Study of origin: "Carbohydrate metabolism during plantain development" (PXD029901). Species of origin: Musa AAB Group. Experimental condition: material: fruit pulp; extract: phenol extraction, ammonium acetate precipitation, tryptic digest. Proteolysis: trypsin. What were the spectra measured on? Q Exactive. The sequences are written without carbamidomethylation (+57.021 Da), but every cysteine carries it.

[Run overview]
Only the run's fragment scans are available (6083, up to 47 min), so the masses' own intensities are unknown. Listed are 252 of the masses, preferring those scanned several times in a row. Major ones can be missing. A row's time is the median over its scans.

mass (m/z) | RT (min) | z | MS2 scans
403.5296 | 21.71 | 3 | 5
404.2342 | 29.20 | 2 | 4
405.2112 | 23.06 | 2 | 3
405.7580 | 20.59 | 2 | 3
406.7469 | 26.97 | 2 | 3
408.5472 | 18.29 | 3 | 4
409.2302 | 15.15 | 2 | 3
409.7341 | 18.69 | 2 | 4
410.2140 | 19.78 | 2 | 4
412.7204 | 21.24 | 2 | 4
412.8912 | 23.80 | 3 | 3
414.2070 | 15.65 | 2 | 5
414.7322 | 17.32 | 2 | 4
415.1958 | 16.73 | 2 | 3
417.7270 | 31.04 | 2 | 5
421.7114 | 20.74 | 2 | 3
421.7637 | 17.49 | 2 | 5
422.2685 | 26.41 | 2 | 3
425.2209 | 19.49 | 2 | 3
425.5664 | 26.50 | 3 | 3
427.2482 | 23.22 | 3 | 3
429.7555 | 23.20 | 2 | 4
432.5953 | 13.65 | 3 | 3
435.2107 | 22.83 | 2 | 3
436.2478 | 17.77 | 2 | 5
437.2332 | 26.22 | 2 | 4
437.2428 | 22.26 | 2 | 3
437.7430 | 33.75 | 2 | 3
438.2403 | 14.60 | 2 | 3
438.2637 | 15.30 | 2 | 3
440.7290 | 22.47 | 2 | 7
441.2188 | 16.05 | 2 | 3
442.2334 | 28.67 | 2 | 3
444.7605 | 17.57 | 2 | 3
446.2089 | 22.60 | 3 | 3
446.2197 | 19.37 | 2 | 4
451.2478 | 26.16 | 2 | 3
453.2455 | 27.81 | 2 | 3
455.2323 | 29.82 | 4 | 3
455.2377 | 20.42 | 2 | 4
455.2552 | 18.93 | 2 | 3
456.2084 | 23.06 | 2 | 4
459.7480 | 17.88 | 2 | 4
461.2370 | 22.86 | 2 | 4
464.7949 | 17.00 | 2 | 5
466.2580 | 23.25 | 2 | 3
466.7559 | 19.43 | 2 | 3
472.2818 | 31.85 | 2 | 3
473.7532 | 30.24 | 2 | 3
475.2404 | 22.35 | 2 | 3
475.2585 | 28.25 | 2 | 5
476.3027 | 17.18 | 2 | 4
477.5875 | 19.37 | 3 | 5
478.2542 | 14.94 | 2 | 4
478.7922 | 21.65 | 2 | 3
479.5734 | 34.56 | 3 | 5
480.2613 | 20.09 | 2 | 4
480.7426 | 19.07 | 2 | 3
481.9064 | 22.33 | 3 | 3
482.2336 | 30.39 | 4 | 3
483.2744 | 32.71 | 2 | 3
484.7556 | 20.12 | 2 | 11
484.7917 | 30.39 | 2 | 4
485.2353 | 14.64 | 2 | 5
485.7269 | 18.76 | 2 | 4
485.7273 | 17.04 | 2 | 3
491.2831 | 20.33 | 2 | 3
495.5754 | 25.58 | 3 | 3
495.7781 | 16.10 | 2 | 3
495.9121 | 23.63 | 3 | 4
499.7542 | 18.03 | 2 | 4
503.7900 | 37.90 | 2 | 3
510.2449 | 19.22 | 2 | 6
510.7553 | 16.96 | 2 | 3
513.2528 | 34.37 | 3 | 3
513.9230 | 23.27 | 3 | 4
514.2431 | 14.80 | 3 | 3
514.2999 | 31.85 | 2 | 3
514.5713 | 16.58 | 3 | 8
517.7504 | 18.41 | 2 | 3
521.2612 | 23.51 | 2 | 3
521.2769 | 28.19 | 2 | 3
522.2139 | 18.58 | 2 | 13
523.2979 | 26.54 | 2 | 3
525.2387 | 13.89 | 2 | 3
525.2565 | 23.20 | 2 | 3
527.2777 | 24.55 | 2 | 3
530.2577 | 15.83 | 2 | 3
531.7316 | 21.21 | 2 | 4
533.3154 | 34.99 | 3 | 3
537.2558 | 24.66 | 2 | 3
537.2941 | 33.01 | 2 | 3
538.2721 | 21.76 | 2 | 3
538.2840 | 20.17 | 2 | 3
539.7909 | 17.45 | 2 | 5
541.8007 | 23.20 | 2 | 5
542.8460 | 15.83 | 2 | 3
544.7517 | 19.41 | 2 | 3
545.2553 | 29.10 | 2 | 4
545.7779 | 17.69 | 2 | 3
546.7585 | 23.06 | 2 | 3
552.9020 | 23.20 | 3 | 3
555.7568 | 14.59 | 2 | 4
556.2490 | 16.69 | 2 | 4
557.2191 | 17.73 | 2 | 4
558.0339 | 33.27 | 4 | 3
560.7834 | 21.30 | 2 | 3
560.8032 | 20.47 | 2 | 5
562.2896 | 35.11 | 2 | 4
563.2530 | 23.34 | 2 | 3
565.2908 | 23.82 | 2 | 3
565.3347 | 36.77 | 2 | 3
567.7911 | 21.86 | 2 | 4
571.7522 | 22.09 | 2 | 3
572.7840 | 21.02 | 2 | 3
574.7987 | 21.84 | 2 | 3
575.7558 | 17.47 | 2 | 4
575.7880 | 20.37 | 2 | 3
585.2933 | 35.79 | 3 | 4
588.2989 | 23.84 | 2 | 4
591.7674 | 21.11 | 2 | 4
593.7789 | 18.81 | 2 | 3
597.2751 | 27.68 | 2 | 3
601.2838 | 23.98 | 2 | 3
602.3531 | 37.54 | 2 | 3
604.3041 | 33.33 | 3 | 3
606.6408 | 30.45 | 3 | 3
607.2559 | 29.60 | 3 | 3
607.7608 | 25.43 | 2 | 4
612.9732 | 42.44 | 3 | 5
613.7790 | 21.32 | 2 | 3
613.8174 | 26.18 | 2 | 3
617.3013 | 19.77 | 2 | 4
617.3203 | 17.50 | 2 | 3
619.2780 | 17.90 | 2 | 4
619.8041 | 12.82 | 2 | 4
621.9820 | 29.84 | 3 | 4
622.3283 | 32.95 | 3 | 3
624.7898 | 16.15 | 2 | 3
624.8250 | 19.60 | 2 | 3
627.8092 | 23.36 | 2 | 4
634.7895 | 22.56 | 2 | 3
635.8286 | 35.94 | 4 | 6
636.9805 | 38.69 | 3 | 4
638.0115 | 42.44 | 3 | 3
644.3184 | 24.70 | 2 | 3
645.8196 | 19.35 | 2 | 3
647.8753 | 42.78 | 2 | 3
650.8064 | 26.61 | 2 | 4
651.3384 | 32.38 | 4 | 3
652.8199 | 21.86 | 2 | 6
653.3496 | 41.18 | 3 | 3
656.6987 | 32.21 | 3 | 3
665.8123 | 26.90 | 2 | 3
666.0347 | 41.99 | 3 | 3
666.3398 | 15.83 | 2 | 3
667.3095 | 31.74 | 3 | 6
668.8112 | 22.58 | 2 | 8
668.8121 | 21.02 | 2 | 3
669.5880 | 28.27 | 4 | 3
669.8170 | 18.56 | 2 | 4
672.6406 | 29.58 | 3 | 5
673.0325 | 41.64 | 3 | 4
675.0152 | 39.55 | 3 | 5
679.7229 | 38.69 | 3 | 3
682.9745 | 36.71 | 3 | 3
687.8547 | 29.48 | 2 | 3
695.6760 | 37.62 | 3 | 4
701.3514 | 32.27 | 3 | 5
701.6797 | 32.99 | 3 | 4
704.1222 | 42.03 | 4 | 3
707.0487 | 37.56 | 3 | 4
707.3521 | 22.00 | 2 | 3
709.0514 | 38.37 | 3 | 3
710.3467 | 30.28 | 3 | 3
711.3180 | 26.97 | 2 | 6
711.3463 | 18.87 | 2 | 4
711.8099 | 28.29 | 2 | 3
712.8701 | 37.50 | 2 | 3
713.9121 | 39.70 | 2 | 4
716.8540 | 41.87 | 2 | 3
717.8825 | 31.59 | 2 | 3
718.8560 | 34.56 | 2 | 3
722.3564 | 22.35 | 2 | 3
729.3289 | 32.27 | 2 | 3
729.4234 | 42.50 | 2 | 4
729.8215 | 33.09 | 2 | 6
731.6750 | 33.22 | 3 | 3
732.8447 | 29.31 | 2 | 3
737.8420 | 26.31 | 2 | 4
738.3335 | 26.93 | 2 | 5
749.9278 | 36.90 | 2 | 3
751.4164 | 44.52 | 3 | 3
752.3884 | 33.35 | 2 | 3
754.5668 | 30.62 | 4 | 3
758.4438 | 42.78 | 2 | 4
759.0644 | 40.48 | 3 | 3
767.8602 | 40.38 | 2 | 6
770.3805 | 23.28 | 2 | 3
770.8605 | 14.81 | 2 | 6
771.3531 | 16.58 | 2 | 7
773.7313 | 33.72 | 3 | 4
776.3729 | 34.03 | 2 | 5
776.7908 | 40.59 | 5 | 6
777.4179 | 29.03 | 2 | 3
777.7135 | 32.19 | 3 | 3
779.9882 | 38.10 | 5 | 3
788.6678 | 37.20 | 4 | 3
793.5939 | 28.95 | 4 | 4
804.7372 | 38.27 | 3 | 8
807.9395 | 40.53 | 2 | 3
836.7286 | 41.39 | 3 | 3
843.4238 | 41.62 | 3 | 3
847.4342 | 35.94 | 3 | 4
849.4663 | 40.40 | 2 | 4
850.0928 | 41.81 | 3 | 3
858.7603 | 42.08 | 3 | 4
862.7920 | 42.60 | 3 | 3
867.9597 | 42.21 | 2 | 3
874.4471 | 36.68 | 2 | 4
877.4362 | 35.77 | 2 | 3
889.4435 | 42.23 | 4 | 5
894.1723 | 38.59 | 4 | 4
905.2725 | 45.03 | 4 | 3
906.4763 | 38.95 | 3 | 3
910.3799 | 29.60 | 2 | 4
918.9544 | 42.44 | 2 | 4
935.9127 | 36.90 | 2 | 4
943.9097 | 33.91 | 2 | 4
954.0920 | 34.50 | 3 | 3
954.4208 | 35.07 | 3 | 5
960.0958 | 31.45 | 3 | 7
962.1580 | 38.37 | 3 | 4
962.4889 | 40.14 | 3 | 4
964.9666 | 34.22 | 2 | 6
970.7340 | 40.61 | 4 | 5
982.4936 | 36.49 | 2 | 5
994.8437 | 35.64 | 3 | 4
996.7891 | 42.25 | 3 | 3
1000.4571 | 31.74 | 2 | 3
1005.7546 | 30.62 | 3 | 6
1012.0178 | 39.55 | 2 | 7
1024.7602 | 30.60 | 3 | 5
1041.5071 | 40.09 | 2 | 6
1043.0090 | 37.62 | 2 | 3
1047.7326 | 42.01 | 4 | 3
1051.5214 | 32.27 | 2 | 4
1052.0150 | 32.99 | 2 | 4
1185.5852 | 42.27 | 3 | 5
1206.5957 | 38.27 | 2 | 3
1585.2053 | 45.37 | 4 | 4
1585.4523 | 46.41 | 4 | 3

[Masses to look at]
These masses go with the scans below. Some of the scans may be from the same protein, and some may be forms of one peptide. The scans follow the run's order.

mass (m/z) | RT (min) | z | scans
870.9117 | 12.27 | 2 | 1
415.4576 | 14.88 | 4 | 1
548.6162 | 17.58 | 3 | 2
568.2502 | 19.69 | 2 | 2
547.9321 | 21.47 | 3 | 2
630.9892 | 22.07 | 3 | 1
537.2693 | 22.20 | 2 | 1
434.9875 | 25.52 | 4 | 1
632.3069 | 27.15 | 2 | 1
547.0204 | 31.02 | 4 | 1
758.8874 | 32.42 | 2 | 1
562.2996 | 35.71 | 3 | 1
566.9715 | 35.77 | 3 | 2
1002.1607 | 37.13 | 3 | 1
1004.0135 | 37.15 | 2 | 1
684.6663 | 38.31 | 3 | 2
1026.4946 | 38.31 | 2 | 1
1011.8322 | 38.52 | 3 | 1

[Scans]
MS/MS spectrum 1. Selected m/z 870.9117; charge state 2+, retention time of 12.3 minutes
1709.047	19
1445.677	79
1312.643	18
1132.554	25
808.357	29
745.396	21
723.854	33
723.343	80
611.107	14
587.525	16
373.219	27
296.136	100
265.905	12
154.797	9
First choice: TGHPSEGSKDEKDTPR (confidence 90%)
Identified fragments: 296.14 b3, 373.22 y3, 723.34 y13²⁺, 1132.55 y10, 1445.68 y13

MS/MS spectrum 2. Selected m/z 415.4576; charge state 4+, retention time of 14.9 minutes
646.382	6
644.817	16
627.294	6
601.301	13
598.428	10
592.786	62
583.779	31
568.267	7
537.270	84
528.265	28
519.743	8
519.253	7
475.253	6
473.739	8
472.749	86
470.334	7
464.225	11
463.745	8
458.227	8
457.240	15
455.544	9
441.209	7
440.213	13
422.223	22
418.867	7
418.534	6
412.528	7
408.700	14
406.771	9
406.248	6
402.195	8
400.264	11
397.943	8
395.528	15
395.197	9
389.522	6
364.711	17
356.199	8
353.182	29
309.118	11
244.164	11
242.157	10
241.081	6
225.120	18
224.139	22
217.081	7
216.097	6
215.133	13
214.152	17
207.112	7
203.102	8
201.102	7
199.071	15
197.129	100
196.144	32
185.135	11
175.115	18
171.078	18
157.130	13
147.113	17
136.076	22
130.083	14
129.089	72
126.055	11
First choice: QIESQETDRGDRPK (confidence 99%)
Identified fragments: 147.11 y1, 199.07 int(ES-H2O), 214.15 a2, 216.10 int(SQ), 217.08 int(ES), 224.14 b2-H2O, 225.12 b2-NH3, 244.16 y2, 353.18 b3-H2O, 356.20 y6-NH3²⁺, 364.71 y6²⁺, 400.26 y3, 422.22 y7²⁺, 440.21 b4-H2O, 458.23 b4, 463.75 y8-H2O²⁺, 472.75 y8²⁺, 528.27 y9-H2O²⁺, 537.27 y9²⁺, 568.27 b5-H2O, 592.79 y10-NH3²⁺, 601.30 y10²⁺, 644.82 y11²⁺

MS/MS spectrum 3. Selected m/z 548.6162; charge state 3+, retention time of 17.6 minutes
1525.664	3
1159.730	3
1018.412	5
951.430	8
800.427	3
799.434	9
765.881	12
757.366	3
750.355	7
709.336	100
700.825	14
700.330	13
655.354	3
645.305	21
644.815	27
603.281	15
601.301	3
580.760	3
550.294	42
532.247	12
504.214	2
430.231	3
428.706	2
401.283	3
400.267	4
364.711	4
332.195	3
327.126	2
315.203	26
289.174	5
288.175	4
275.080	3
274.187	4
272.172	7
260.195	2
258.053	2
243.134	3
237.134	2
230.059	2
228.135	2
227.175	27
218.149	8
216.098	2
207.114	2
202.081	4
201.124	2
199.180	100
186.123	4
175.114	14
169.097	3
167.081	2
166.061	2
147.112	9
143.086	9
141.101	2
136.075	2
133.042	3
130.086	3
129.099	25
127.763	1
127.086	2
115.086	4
First choice: LIESQETDRGDRPK (confidence 99%)
Identified fragments: 130.09 y1-NH3, 147.11 y1, 199.18 a2, 216.10 int(SQ), 227.18 b2, 243.13 int(IE), 364.71 y6²⁺, 400.27 y3, 601.30 y10²⁺, 644.82 y11²⁺, 700.33 y12-H2O²⁺, 700.83 y12-NH3²⁺, 709.34 y12²⁺, 757.37 y13-NH3²⁺, 765.88 y13²⁺

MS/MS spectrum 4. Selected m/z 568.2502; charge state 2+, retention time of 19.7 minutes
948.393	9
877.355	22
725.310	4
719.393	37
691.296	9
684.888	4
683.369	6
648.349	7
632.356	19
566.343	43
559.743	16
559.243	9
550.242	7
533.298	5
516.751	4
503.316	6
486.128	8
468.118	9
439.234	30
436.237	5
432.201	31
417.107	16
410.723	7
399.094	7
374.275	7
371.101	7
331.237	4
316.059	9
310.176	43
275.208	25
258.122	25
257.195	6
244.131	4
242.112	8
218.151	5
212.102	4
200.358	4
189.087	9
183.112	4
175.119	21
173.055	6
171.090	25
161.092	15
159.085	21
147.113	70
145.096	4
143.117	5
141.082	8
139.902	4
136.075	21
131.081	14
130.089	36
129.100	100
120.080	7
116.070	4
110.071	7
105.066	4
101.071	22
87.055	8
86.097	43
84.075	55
First choice: no peptide assigned

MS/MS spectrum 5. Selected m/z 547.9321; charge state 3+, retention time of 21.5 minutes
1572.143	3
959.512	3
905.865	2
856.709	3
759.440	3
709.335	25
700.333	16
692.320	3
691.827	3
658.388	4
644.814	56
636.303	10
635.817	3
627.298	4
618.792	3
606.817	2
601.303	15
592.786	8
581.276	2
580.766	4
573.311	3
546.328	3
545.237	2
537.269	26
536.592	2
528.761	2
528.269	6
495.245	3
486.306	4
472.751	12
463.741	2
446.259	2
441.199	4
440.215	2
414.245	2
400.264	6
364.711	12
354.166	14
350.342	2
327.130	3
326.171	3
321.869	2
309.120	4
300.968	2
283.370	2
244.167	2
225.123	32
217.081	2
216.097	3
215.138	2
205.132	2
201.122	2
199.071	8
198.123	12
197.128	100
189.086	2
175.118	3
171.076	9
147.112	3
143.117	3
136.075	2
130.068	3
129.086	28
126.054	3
Compared with scan 2, this peptide measures about 17.03 Da lighter. Shared peaks include that scan's y1, y2, y3, y6²⁺, y8²⁺, y9²⁺, y10²⁺ and y11²⁺. Shifted by that mass: scan 2's b4 to 441.20.
First choice: (-17.03)-QIESQETDRGDRPK (confidence 99%)
Identified fragments: 147.11 y1, 189.09 int(ES-CO), 197.13 a2, 199.07 int(ES-H2O), 216.10 int(SQ), 217.08 int(ES), 225.12 b2, 244.17 y2, 326.17 a3, 354.17 b3, 364.71 y6²⁺, 400.26 y3, 441.20 b4, 463.74 y8-H2O²⁺, 472.75 y8²⁺, 528.27 y9-H2O²⁺, 528.76 y9-NH3²⁺, 537.27 y9²⁺, 592.79 y10-NH3²⁺, 601.30 y10²⁺, 635.82 y11-H2O²⁺, 636.30 y11-NH3²⁺, 644.81 y11²⁺, 700.33 y12-H2O²⁺, 709.34 y12²⁺

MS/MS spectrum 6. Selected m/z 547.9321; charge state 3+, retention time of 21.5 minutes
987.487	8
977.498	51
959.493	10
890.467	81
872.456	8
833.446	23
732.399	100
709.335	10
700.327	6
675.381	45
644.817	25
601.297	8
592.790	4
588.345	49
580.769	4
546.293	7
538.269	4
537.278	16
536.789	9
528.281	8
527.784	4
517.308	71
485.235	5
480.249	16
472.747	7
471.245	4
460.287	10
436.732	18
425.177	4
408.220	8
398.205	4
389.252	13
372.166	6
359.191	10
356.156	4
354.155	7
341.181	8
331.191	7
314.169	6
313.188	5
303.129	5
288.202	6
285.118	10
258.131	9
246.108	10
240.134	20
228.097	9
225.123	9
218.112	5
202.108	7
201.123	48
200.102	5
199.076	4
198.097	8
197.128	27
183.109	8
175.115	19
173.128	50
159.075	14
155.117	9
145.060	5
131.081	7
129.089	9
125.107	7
Same precursor as scan 5 and at about the same time. The peaks in common include scan 5's b2, y8²⁺, y10²⁺, y11²⁺ and y12²⁺.
First choice: (-17.03)-QIESQETDRGDRPK (confidence 90%)
Identified fragments: 197.13 a2, 225.12 b2, 472.75 y8²⁺, 592.79 y10-NH3²⁺, 601.30 y10²⁺, 644.82 y11²⁺, 700.33 y12-H2O²⁺, 709.34 y12²⁺

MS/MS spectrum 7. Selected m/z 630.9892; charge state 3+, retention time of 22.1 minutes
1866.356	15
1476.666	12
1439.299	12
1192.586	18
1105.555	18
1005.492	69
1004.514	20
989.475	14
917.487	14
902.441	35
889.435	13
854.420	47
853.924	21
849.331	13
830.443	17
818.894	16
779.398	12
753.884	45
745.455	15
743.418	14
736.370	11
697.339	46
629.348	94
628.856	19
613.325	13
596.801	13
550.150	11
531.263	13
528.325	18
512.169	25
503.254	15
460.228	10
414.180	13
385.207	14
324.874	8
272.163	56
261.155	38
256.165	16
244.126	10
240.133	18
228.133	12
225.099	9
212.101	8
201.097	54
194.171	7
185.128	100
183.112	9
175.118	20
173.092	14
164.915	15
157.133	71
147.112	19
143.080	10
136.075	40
First choice: LAAELNSSTSSSTNQKPR (confidence 99%)
Identified fragments: 157.13 a2, 175.12 y1, 185.13 b2, 256.17 b3, 385.21 b4, 528.33 y4, 596.80 y11²⁺, 697.34 y13²⁺, 743.42 y6, 753.88 y14²⁺, 830.44 y7, 853.92 y16²⁺, 889.44 y17²⁺, 917.49 y8, 1004.51 y9, 1105.56 y10, 1192.59 y11

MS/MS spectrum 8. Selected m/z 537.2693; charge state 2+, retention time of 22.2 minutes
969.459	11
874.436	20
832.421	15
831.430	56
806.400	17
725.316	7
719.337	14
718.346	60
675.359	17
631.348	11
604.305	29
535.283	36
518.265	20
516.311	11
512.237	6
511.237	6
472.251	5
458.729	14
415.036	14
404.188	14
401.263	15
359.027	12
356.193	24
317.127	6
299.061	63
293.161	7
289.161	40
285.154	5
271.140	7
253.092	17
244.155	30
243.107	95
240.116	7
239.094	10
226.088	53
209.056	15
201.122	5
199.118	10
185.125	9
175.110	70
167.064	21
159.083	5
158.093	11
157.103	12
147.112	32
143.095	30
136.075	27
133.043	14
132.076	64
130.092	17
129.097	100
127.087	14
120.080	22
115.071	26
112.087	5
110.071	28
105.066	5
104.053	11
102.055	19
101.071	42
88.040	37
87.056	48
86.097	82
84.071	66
First choice: NQLNSIDNR (confidence 99%)
Identified fragments: 86.10 imm. L/I, 87.06 a1, 88.04 imm. D, 101.07 imm. Q, 112.09 imm. R-NH3, 158.09 y1-NH3, 243.11 b2, 289.16 y2, 356.19 b3, 404.19 y3, 604.31 y5, 718.35 y6, 831.43 y7

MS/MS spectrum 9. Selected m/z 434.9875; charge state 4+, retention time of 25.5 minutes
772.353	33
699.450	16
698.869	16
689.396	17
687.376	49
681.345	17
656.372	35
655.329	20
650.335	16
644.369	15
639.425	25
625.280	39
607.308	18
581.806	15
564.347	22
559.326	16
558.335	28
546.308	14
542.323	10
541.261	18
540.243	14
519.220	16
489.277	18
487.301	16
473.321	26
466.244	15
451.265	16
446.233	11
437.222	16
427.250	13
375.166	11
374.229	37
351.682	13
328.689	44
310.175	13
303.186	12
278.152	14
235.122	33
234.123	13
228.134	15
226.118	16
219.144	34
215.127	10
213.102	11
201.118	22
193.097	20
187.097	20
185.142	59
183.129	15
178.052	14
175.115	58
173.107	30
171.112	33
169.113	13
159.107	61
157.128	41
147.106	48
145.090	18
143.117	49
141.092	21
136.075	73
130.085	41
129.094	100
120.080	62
First choice: LGAVPHGLSTDSEVAKR (confidence 90%)
Identified fragments: 143.12 a2, 171.11 b2, 175.12 y1, 466.24 y13³⁺, 473.32 y4, 581.81 y11²⁺, 650.34 y12²⁺, 689.40 y6, 698.87 y13²⁺

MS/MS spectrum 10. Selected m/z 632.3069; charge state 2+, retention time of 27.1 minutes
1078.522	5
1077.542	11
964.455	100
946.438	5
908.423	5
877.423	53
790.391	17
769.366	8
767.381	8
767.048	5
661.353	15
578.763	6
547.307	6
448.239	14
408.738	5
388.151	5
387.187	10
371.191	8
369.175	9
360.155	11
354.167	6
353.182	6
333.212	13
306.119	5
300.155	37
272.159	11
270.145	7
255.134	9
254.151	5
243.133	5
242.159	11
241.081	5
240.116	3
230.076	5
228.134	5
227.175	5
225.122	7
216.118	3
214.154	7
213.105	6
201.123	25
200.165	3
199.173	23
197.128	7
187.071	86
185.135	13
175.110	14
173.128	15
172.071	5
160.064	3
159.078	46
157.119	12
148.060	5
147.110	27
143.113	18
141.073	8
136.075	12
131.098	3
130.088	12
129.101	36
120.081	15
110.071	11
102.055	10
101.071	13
First choice: DALSSENVDSVK (confidence 99%)
Identified fragments: 102.06 imm. E, 129.10 y1-H2O, 130.09 y1-NH3, 159.08 a2, 173.13 int(LS-CO), 187.07 b2, 201.12 int(LS), 272.16 a3, 300.16 b3, 333.21 y3, 369.18 b4-H2O, 387.19 b4, 448.24 y4, 547.31 y5, 661.35 y6, 790.39 y7, 877.42 y8, 946.44 y9-H2O, 964.46 y9, 1077.54 y10

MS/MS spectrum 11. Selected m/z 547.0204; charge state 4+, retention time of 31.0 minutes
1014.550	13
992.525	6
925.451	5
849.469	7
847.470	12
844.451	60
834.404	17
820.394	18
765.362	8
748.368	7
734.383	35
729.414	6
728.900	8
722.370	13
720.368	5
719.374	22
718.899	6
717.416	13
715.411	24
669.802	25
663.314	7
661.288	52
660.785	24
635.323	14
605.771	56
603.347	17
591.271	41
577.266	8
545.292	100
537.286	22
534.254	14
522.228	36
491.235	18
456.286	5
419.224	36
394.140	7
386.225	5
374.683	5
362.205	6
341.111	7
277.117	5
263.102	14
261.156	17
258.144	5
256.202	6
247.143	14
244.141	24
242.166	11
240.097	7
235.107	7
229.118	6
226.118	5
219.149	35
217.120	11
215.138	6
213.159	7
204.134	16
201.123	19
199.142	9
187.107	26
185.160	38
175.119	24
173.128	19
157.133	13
First choice: VIKDFMIQGGDFDKGN(+0.98)GTGGK (confidence 99%)
Identified fragments: 187.11 y2-NH3, 204.13 y2, 213.16 b2, 235.11 int(DF-CO), 261.16 y3, 263.10 int(DF), 362.21 y4, 394.14 int(DFM), 419.22 y5, 456.29 b4, 491.24 y10²⁺, 534.25 y6, 545.29 b10²⁺, 577.27 y12²⁺, 591.27 y7, 603.35 b5, 605.77 y13²⁺, 660.79 y14-H2O²⁺, 661.29 y14-NH3²⁺, 669.80 y14²⁺, 719.37 y8, 734.38 b6, 834.40 y9, 847.47 b7, 1014.55 b9-H2O

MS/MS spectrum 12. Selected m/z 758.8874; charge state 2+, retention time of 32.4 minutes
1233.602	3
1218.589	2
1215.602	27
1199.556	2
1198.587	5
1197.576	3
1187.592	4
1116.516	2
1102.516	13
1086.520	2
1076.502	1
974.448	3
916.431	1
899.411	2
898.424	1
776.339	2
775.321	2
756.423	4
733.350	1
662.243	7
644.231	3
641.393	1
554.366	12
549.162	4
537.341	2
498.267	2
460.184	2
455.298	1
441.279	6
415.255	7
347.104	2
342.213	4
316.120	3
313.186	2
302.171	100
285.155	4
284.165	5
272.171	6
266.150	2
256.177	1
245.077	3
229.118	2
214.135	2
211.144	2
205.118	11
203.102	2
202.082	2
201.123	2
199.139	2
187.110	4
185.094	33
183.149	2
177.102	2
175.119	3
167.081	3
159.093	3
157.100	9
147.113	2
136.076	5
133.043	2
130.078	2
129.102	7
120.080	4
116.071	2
First choice: KNVVISDCGELPSV (confidence 99%)
Identified fragments: 133.04 imm. C(cam), 183.15 int(LP-CO), 187.11 y2-H2O, 201.12 int(IS), 205.12 y2, 211.14 int(LP), 302.17 y3, 313.19 int(NVV), 342.21 b3, 347.10 int(CGE), 415.26 y4, 441.28 b4, 460.18 int(CGEL), 537.34 b5-NH3, 554.37 b5, 641.39 b6, 756.42 b7, 1102.52 b10, 1215.60 b11

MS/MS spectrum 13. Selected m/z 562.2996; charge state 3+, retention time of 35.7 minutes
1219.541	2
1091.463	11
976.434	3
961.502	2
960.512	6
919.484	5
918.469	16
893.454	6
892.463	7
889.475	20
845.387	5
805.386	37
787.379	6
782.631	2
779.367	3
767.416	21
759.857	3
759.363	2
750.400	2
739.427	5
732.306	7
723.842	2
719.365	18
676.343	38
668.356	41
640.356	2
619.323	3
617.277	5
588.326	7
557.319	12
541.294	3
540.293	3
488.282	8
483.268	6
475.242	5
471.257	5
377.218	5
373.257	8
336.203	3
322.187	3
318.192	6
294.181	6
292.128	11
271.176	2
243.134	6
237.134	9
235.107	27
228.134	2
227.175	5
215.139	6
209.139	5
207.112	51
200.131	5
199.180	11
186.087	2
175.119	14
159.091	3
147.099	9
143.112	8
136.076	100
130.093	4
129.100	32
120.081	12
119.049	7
First choice: HVVFGQVLEGMDVVR (confidence 99%)
Identified fragments: 120.08 imm. F, 175.12 y1, 209.14 a2, 237.13 b2, 318.19 b3-H2O, 336.20 b3, 373.26 y3, 471.26 y4-NH3, 483.27 b4, 488.28 y4, 540.29 b5, 619.32 y5, 640.36 a6, 668.36 b6, 676.34 y6, 739.43 a7, 767.42 b7, 787.38 y7-H2O, 805.39 y7, 918.47 y8
Probable second peptide in the scan: YAGIMLWNR (2+), giving 235.11 b2, 292.13 b3, 475.24 y3, 588.33 y4, 719.37 y5, 889.48 y7, 960.51 y8

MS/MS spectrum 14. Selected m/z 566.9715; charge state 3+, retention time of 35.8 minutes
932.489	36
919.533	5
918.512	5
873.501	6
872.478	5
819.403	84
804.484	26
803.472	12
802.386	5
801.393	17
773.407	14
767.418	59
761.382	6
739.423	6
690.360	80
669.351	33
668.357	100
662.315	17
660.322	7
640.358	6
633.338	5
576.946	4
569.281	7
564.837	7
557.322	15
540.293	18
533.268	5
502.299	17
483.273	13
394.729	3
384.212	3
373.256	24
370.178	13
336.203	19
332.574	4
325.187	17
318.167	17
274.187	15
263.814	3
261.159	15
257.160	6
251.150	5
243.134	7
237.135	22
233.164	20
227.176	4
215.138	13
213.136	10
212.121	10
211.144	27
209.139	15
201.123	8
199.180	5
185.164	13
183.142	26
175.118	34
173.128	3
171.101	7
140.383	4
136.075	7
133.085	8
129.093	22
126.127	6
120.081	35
First choice: HVVFGQVLEGMEVVR (confidence 99%)
Identified fragments: 120.08 imm. F, 175.12 y1, 209.14 a2, 215.14 int(LE-CO), 237.14 b2, 243.13 int(LE), 257.16 y2-NH3, 274.19 y2, 336.20 b3, 373.26 y3, 384.21 b7²⁺, 483.27 b4, 502.30 y4, 540.29 b5, 633.34 y5, 640.36 a6, 668.36 b6, 690.36 y6, 739.42 a7, 767.42 b7, 801.39 y7-H2O, 819.40 y7, 932.49 y8

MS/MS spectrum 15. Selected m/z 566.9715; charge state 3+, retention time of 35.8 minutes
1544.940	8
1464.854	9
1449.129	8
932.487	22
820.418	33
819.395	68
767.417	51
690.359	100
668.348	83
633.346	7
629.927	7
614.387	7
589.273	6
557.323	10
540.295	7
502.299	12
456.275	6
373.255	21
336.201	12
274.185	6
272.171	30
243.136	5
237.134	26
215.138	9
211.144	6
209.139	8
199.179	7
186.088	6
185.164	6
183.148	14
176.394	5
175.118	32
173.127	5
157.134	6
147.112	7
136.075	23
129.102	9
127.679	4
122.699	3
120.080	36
Same precursor as scan 14 and at about the same time. The peaks in common include scan 14's y1, y2, y3, y4, y5, y6, y7 and y8.
First choice: HVVFGQVLEGMEVVR (confidence 99%)
Identified fragments: 120.08 imm. F, 175.12 y1, 186.09 int(GQ), 209.14 a2, 237.13 b2, 243.14 y4-NH3²⁺, 274.19 y2, 336.20 b3, 373.26 y3, 502.30 y4, 540.30 b5, 633.35 y5, 668.35 b6, 690.36 y6, 767.42 b7, 819.40 y7, 932.49 y8

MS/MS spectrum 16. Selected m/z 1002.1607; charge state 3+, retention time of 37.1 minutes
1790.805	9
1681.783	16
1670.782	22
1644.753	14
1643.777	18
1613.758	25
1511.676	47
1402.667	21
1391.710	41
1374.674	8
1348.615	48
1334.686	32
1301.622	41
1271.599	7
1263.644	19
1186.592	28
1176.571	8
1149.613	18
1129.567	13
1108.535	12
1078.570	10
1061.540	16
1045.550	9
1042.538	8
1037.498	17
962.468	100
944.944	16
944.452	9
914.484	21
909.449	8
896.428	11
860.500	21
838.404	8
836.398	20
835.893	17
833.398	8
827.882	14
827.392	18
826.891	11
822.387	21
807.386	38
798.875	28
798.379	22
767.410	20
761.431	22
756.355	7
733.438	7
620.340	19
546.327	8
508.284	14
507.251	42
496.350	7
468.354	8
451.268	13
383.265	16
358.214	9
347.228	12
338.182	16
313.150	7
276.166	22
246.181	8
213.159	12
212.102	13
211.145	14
First choice: LSHLGPGVVSMANAGPNTN(+0.98)GSQFFICTVK (confidence 98%)
Identified fragments: 212.10 int(PN), 246.18 y2, 313.15 int(PNT), 338.18 b3, 347.23 y3, 451.27 b4, 507.25 y4, 508.28 b5, 620.34 y5, 733.44 a8, 761.43 b8, 767.41 y6, 798.38 y14-H2O²⁺, 798.88 y14-NH3²⁺, 807.39 y14²⁺, 826.89 y15-H2O²⁺, 827.39 y15-NH3²⁺, 835.89 y15²⁺, 836.40 y15²⁺ 13C, 860.50 b9, 914.48 y7, 1037.50 b22-NH3²⁺, 1042.54 y8, 1078.57 b11, 1129.57 y9, 1149.61 b12, 1186.59 y10, 1263.64 b13, 1301.62 y11, 1334.69 b14, 1374.67 b15-NH3, 1391.71 b15, 1402.67 y12, 1613.76 y14, 1670.78 y15

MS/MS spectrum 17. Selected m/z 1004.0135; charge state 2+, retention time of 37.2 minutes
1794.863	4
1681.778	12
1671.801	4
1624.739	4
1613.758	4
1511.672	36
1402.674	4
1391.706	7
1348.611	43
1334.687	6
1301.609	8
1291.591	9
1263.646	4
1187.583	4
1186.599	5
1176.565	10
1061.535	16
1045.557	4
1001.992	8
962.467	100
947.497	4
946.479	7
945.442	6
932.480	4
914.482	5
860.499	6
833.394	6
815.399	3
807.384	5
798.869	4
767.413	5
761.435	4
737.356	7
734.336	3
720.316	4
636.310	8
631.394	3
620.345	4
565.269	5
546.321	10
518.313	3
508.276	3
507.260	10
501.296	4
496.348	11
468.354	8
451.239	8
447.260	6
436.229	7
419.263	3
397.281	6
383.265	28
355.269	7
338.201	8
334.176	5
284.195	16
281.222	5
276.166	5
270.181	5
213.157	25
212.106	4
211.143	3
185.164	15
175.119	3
First choice: IVIGLYGDDVPQTAENFR (confidence 99%)
Identified fragments: 175.12 y1, 185.16 a2, 213.16 b2, 270.18 int(VIG), 284.20 int(IGL), 334.18 int(GLY), 355.27 a4, 383.27 b4, 436.23 y3, 447.26 int(IGLY), 468.35 a5, 496.35 b5, 565.27 y4, 636.31 y5, 737.36 y6, 945.44 y8-NH3, 946.48 b9, 962.47 y8, 1045.56 b10, 1061.54 y9, 1176.57 y10, 1291.59 y11, 1348.61 y12, 1511.67 y13, 1681.78 y15, 1794.86 y16

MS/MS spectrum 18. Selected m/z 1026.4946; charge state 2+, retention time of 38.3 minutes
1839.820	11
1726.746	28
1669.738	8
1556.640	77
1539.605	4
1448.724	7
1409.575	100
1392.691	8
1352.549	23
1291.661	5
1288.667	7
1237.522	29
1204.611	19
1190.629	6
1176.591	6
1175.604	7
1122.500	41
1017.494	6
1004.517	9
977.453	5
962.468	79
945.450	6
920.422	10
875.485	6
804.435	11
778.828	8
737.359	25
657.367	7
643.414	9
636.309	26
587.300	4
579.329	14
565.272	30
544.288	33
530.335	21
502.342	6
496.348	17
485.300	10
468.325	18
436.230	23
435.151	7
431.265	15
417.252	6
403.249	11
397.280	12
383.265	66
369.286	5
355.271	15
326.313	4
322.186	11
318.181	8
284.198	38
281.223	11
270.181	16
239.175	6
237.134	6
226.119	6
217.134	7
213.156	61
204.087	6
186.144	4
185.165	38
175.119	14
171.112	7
First choice: IVIGLFGDDCPQTAENFR (confidence 99%)
Identified fragments: 171.11 int(IG), 175.12 y1, 185.17 a2, 213.16 b2, 226.12 int(PQ), 270.18 int(VIG), 284.20 int(IGL), 318.18 int(GLF), 322.19 y2, 355.27 a4, 383.27 b4, 431.27 int(IGLF), 435.15 int(FGDD), 436.23 y3, 496.35 b5, 565.27 y4, 636.31 y5, 643.41 b6, 737.36 y6, 778.83 y13²⁺, 920.42 y16²⁺, 945.45 y8-NH3, 962.47 y8, 1017.49 p-H2O²⁺, 1122.50 y9, 1237.52 y10, 1352.55 y11, 1409.58 y12, 1539.61 y13-NH3, 1556.64 y13, 1669.74 y14, 1726.75 y15, 1839.82 y16

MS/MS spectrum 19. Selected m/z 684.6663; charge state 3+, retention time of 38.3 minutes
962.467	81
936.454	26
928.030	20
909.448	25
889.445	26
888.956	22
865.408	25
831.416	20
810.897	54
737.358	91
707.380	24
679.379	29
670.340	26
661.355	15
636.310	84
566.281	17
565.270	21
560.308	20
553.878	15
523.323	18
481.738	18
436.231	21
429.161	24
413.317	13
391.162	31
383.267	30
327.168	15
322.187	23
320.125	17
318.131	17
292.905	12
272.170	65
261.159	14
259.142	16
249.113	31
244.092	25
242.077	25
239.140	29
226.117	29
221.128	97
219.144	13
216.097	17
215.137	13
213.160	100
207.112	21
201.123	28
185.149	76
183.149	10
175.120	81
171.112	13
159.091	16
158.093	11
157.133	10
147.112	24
Same neutral mass as scan 18, in a different charge state and at about the same time. Recurring here: that scan's b4, y1, y2, y3, y4, y5, y6 and y8.
First choice: IVIGLFGDDCPQTAENFR (confidence 99%)
Identified fragments: 158.09 y1-NH3, 175.12 y1, 213.16 b2, 320.13 int(FGD), 322.19 y2, 327.17 int(PQT), 383.27 b4, 391.16 int(ENF), 436.23 y3, 481.74 y8²⁺, 565.27 y4, 636.31 y5, 737.36 y6, 865.41 y7, 962.47 y8

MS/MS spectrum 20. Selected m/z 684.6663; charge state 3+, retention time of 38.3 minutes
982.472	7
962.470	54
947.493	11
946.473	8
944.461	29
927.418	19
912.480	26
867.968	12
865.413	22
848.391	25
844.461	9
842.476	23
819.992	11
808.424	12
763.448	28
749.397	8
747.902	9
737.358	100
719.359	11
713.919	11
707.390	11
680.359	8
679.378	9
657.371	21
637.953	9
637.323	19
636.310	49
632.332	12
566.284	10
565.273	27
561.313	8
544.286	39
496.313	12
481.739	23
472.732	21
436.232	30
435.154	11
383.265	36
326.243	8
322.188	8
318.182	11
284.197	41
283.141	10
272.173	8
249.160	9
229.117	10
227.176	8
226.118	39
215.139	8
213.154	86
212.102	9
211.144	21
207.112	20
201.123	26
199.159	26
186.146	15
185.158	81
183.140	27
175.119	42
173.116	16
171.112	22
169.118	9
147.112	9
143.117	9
The same precursor as scan 19 and at about the same time. The peaks in common include scan 19's y2, y3, y4, y5, y6, y7, y8 and y8²⁺.
First choice: IVIGLFGDDCPQTAENFR (confidence 99%)
Identified fragments: 175.12 y1, 283.14 y4²⁺, 284.20 int(IGL), 318.18 int(GLF), 322.19 y2, 326.24 b3, 383.27 b4, 435.15 int(FGDD), 436.23 y3, 472.73 y8-H2O²⁺, 481.74 y8²⁺, 565.27 y4, 636.31 y5, 737.36 y6, 848.39 y7-NH3, 865.41 y7, 912.48 b9-H2O, 944.46 y8-H2O, 962.47 y8

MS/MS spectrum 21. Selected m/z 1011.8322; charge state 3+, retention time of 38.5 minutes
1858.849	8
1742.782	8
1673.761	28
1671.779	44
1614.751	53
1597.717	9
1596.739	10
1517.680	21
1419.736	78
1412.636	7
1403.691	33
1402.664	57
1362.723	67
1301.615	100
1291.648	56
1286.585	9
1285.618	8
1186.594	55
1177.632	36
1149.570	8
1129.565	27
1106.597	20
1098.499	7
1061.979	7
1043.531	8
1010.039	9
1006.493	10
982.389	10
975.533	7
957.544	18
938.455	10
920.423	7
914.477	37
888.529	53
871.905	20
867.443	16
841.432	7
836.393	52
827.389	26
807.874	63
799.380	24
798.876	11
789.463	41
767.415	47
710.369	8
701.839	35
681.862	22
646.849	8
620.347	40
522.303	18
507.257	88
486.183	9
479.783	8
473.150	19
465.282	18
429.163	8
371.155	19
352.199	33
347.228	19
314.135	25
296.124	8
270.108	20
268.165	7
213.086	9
First choice: LTHLGPGIVSMANAGPDTN(+0.98)GSQFFICTVK (confidence 99%)
Identified fragments: 213.09 int(PD), 268.17 int(LGP), 270.11 int(GPD), 296.12 int(PDT-H2O), 314.14 int(PDT), 347.23 y3, 352.20 b3, 371.16 int(GPDT), 429.16 int(PDTN(+0.98)), 465.28 b4, 486.18 int(PDTN(+0.98)G), 507.26 y4, 522.30 b5, 620.35 y5, 681.86 b14²⁺, 701.84 y12²⁺, 710.37 b15²⁺, 767.42 y6, 789.46 b8, 798.88 y14-H2O²⁺, 807.87 y14²⁺, 827.39 y15-H2O²⁺, 836.39 y15²⁺, 871.91 y16²⁺, 888.53 b9, 914.48 y7, 920.42 y17-NH3²⁺, 957.54 b10-H2O, 1106.60 b11, 1129.57 y9, 1177.63 b12, 1186.59 y10, 1301.62 y11, 1362.72 b14, 1402.66 y12, 1419.74 b15, 1517.68 y13, 1596.74 y14-H2O, 1597.72 y14-NH3, 1614.75 y14, 1671.78 y15, 1742.78 y16

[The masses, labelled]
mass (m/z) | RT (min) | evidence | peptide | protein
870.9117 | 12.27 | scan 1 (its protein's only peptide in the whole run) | TGHPSEGSKDEKDTPR | indole-3-glycerol-phosphate synthase (A0A804IB30) (rests on one peptide)
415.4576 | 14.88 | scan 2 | QIESQETDRGDRPK | Peptidyl-prolyl cis-trans isomerase (A0A804JHJ1)
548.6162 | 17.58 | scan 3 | LIESQETDRGDRPK | Peptidyl-prolyl cis-trans isomerase (A0A804I5X6)
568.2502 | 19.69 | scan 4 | unknown | -
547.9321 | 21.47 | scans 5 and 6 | (-17.03)-QIESQETDRGDRPK | Peptidyl-prolyl cis-trans isomerase (A0A804JHJ1)
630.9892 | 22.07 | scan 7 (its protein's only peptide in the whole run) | LAAELNSSTSSSTNQKPR | (wild Malaysian banana) hypothetical protein (A0A804JR03) (rests on one peptide)
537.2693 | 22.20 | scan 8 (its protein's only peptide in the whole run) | NQLNSIDNR | Endoplasmic reticulum transmembrane protein (A0A804JDP6) (rests on one peptide)
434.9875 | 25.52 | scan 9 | LGAVPHGLSTDSEVAKR | a variant or close relative of Endoplasmin homolog (A0A804HPN5)
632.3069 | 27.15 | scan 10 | DALSSENVDSVK | Endoplasmin homolog (A0A804HPN5)
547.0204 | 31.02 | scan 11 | VIKDFMIQGGDFDKGN(+0.98)GTGGK | Peptidyl-prolyl cis-trans isomerase (A0A804I5X6)
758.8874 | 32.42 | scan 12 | KNVVISDCGELPSV | Peptidyl-prolyl cis-trans isomerase (A0A804JHJ1)
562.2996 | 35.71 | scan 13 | HVVFGQVLEGMDVVR | Peptidyl-prolyl cis-trans isomerase (A0A804I5X6)
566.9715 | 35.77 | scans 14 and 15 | HVVFGQVLEGMEVVR | Peptidyl-prolyl cis-trans isomerase (A0A804JHJ1)
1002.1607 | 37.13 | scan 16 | LSHLGPGVVSMANAGPNTN(+0.98)GSQFFICTVK | Peptidyl-prolyl cis-trans isomerase (A0A804I5X6)
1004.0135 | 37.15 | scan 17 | IVIGLYGDDVPQTAENFR | Peptidyl-prolyl cis-trans isomerase (A0A804JHJ1)
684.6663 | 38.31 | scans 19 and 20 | IVIGLFGDDCPQTAENFR | Peptidyl-prolyl cis-trans isomerase (A0A804I5X6)
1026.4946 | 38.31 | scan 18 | IVIGLFGDDCPQTAENFR | Peptidyl-prolyl cis-trans isomerase (A0A804I5X6)
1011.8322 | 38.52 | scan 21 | LTHLGPGIVSMANAGPDTN(+0.98)GSQFFICTVK | Peptidyl-prolyl cis-trans isomerase (A0A804JHJ1)

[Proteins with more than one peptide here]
- Scans 2, 5, 6, 12, 14, 15, 17 and 21: 5 peptides of Peptidyl-prolyl cis-trans isomerase (GSMUA_164040.1, A0A804JHJ1, Musa acuminata). These scans cover residues 98-115, 168-196 and 204-246 of its 246 residues.
- Scans 3, 11, 13, 16, 18, 19 and 20: 5 peptides of Peptidyl-prolyl cis-trans isomerase (GSMUA_77770.1, A0A804I5X6, Musa acuminata). These scans cover residues 101-118, 137-157, 171-199 and 207-235 of its 249 residues.
- Scans 9 and 10: 2 peptides of Endoplasmin homolog (GSMUA_286770.1, A0A804HPN5, Musa acuminata) or of its close relatives.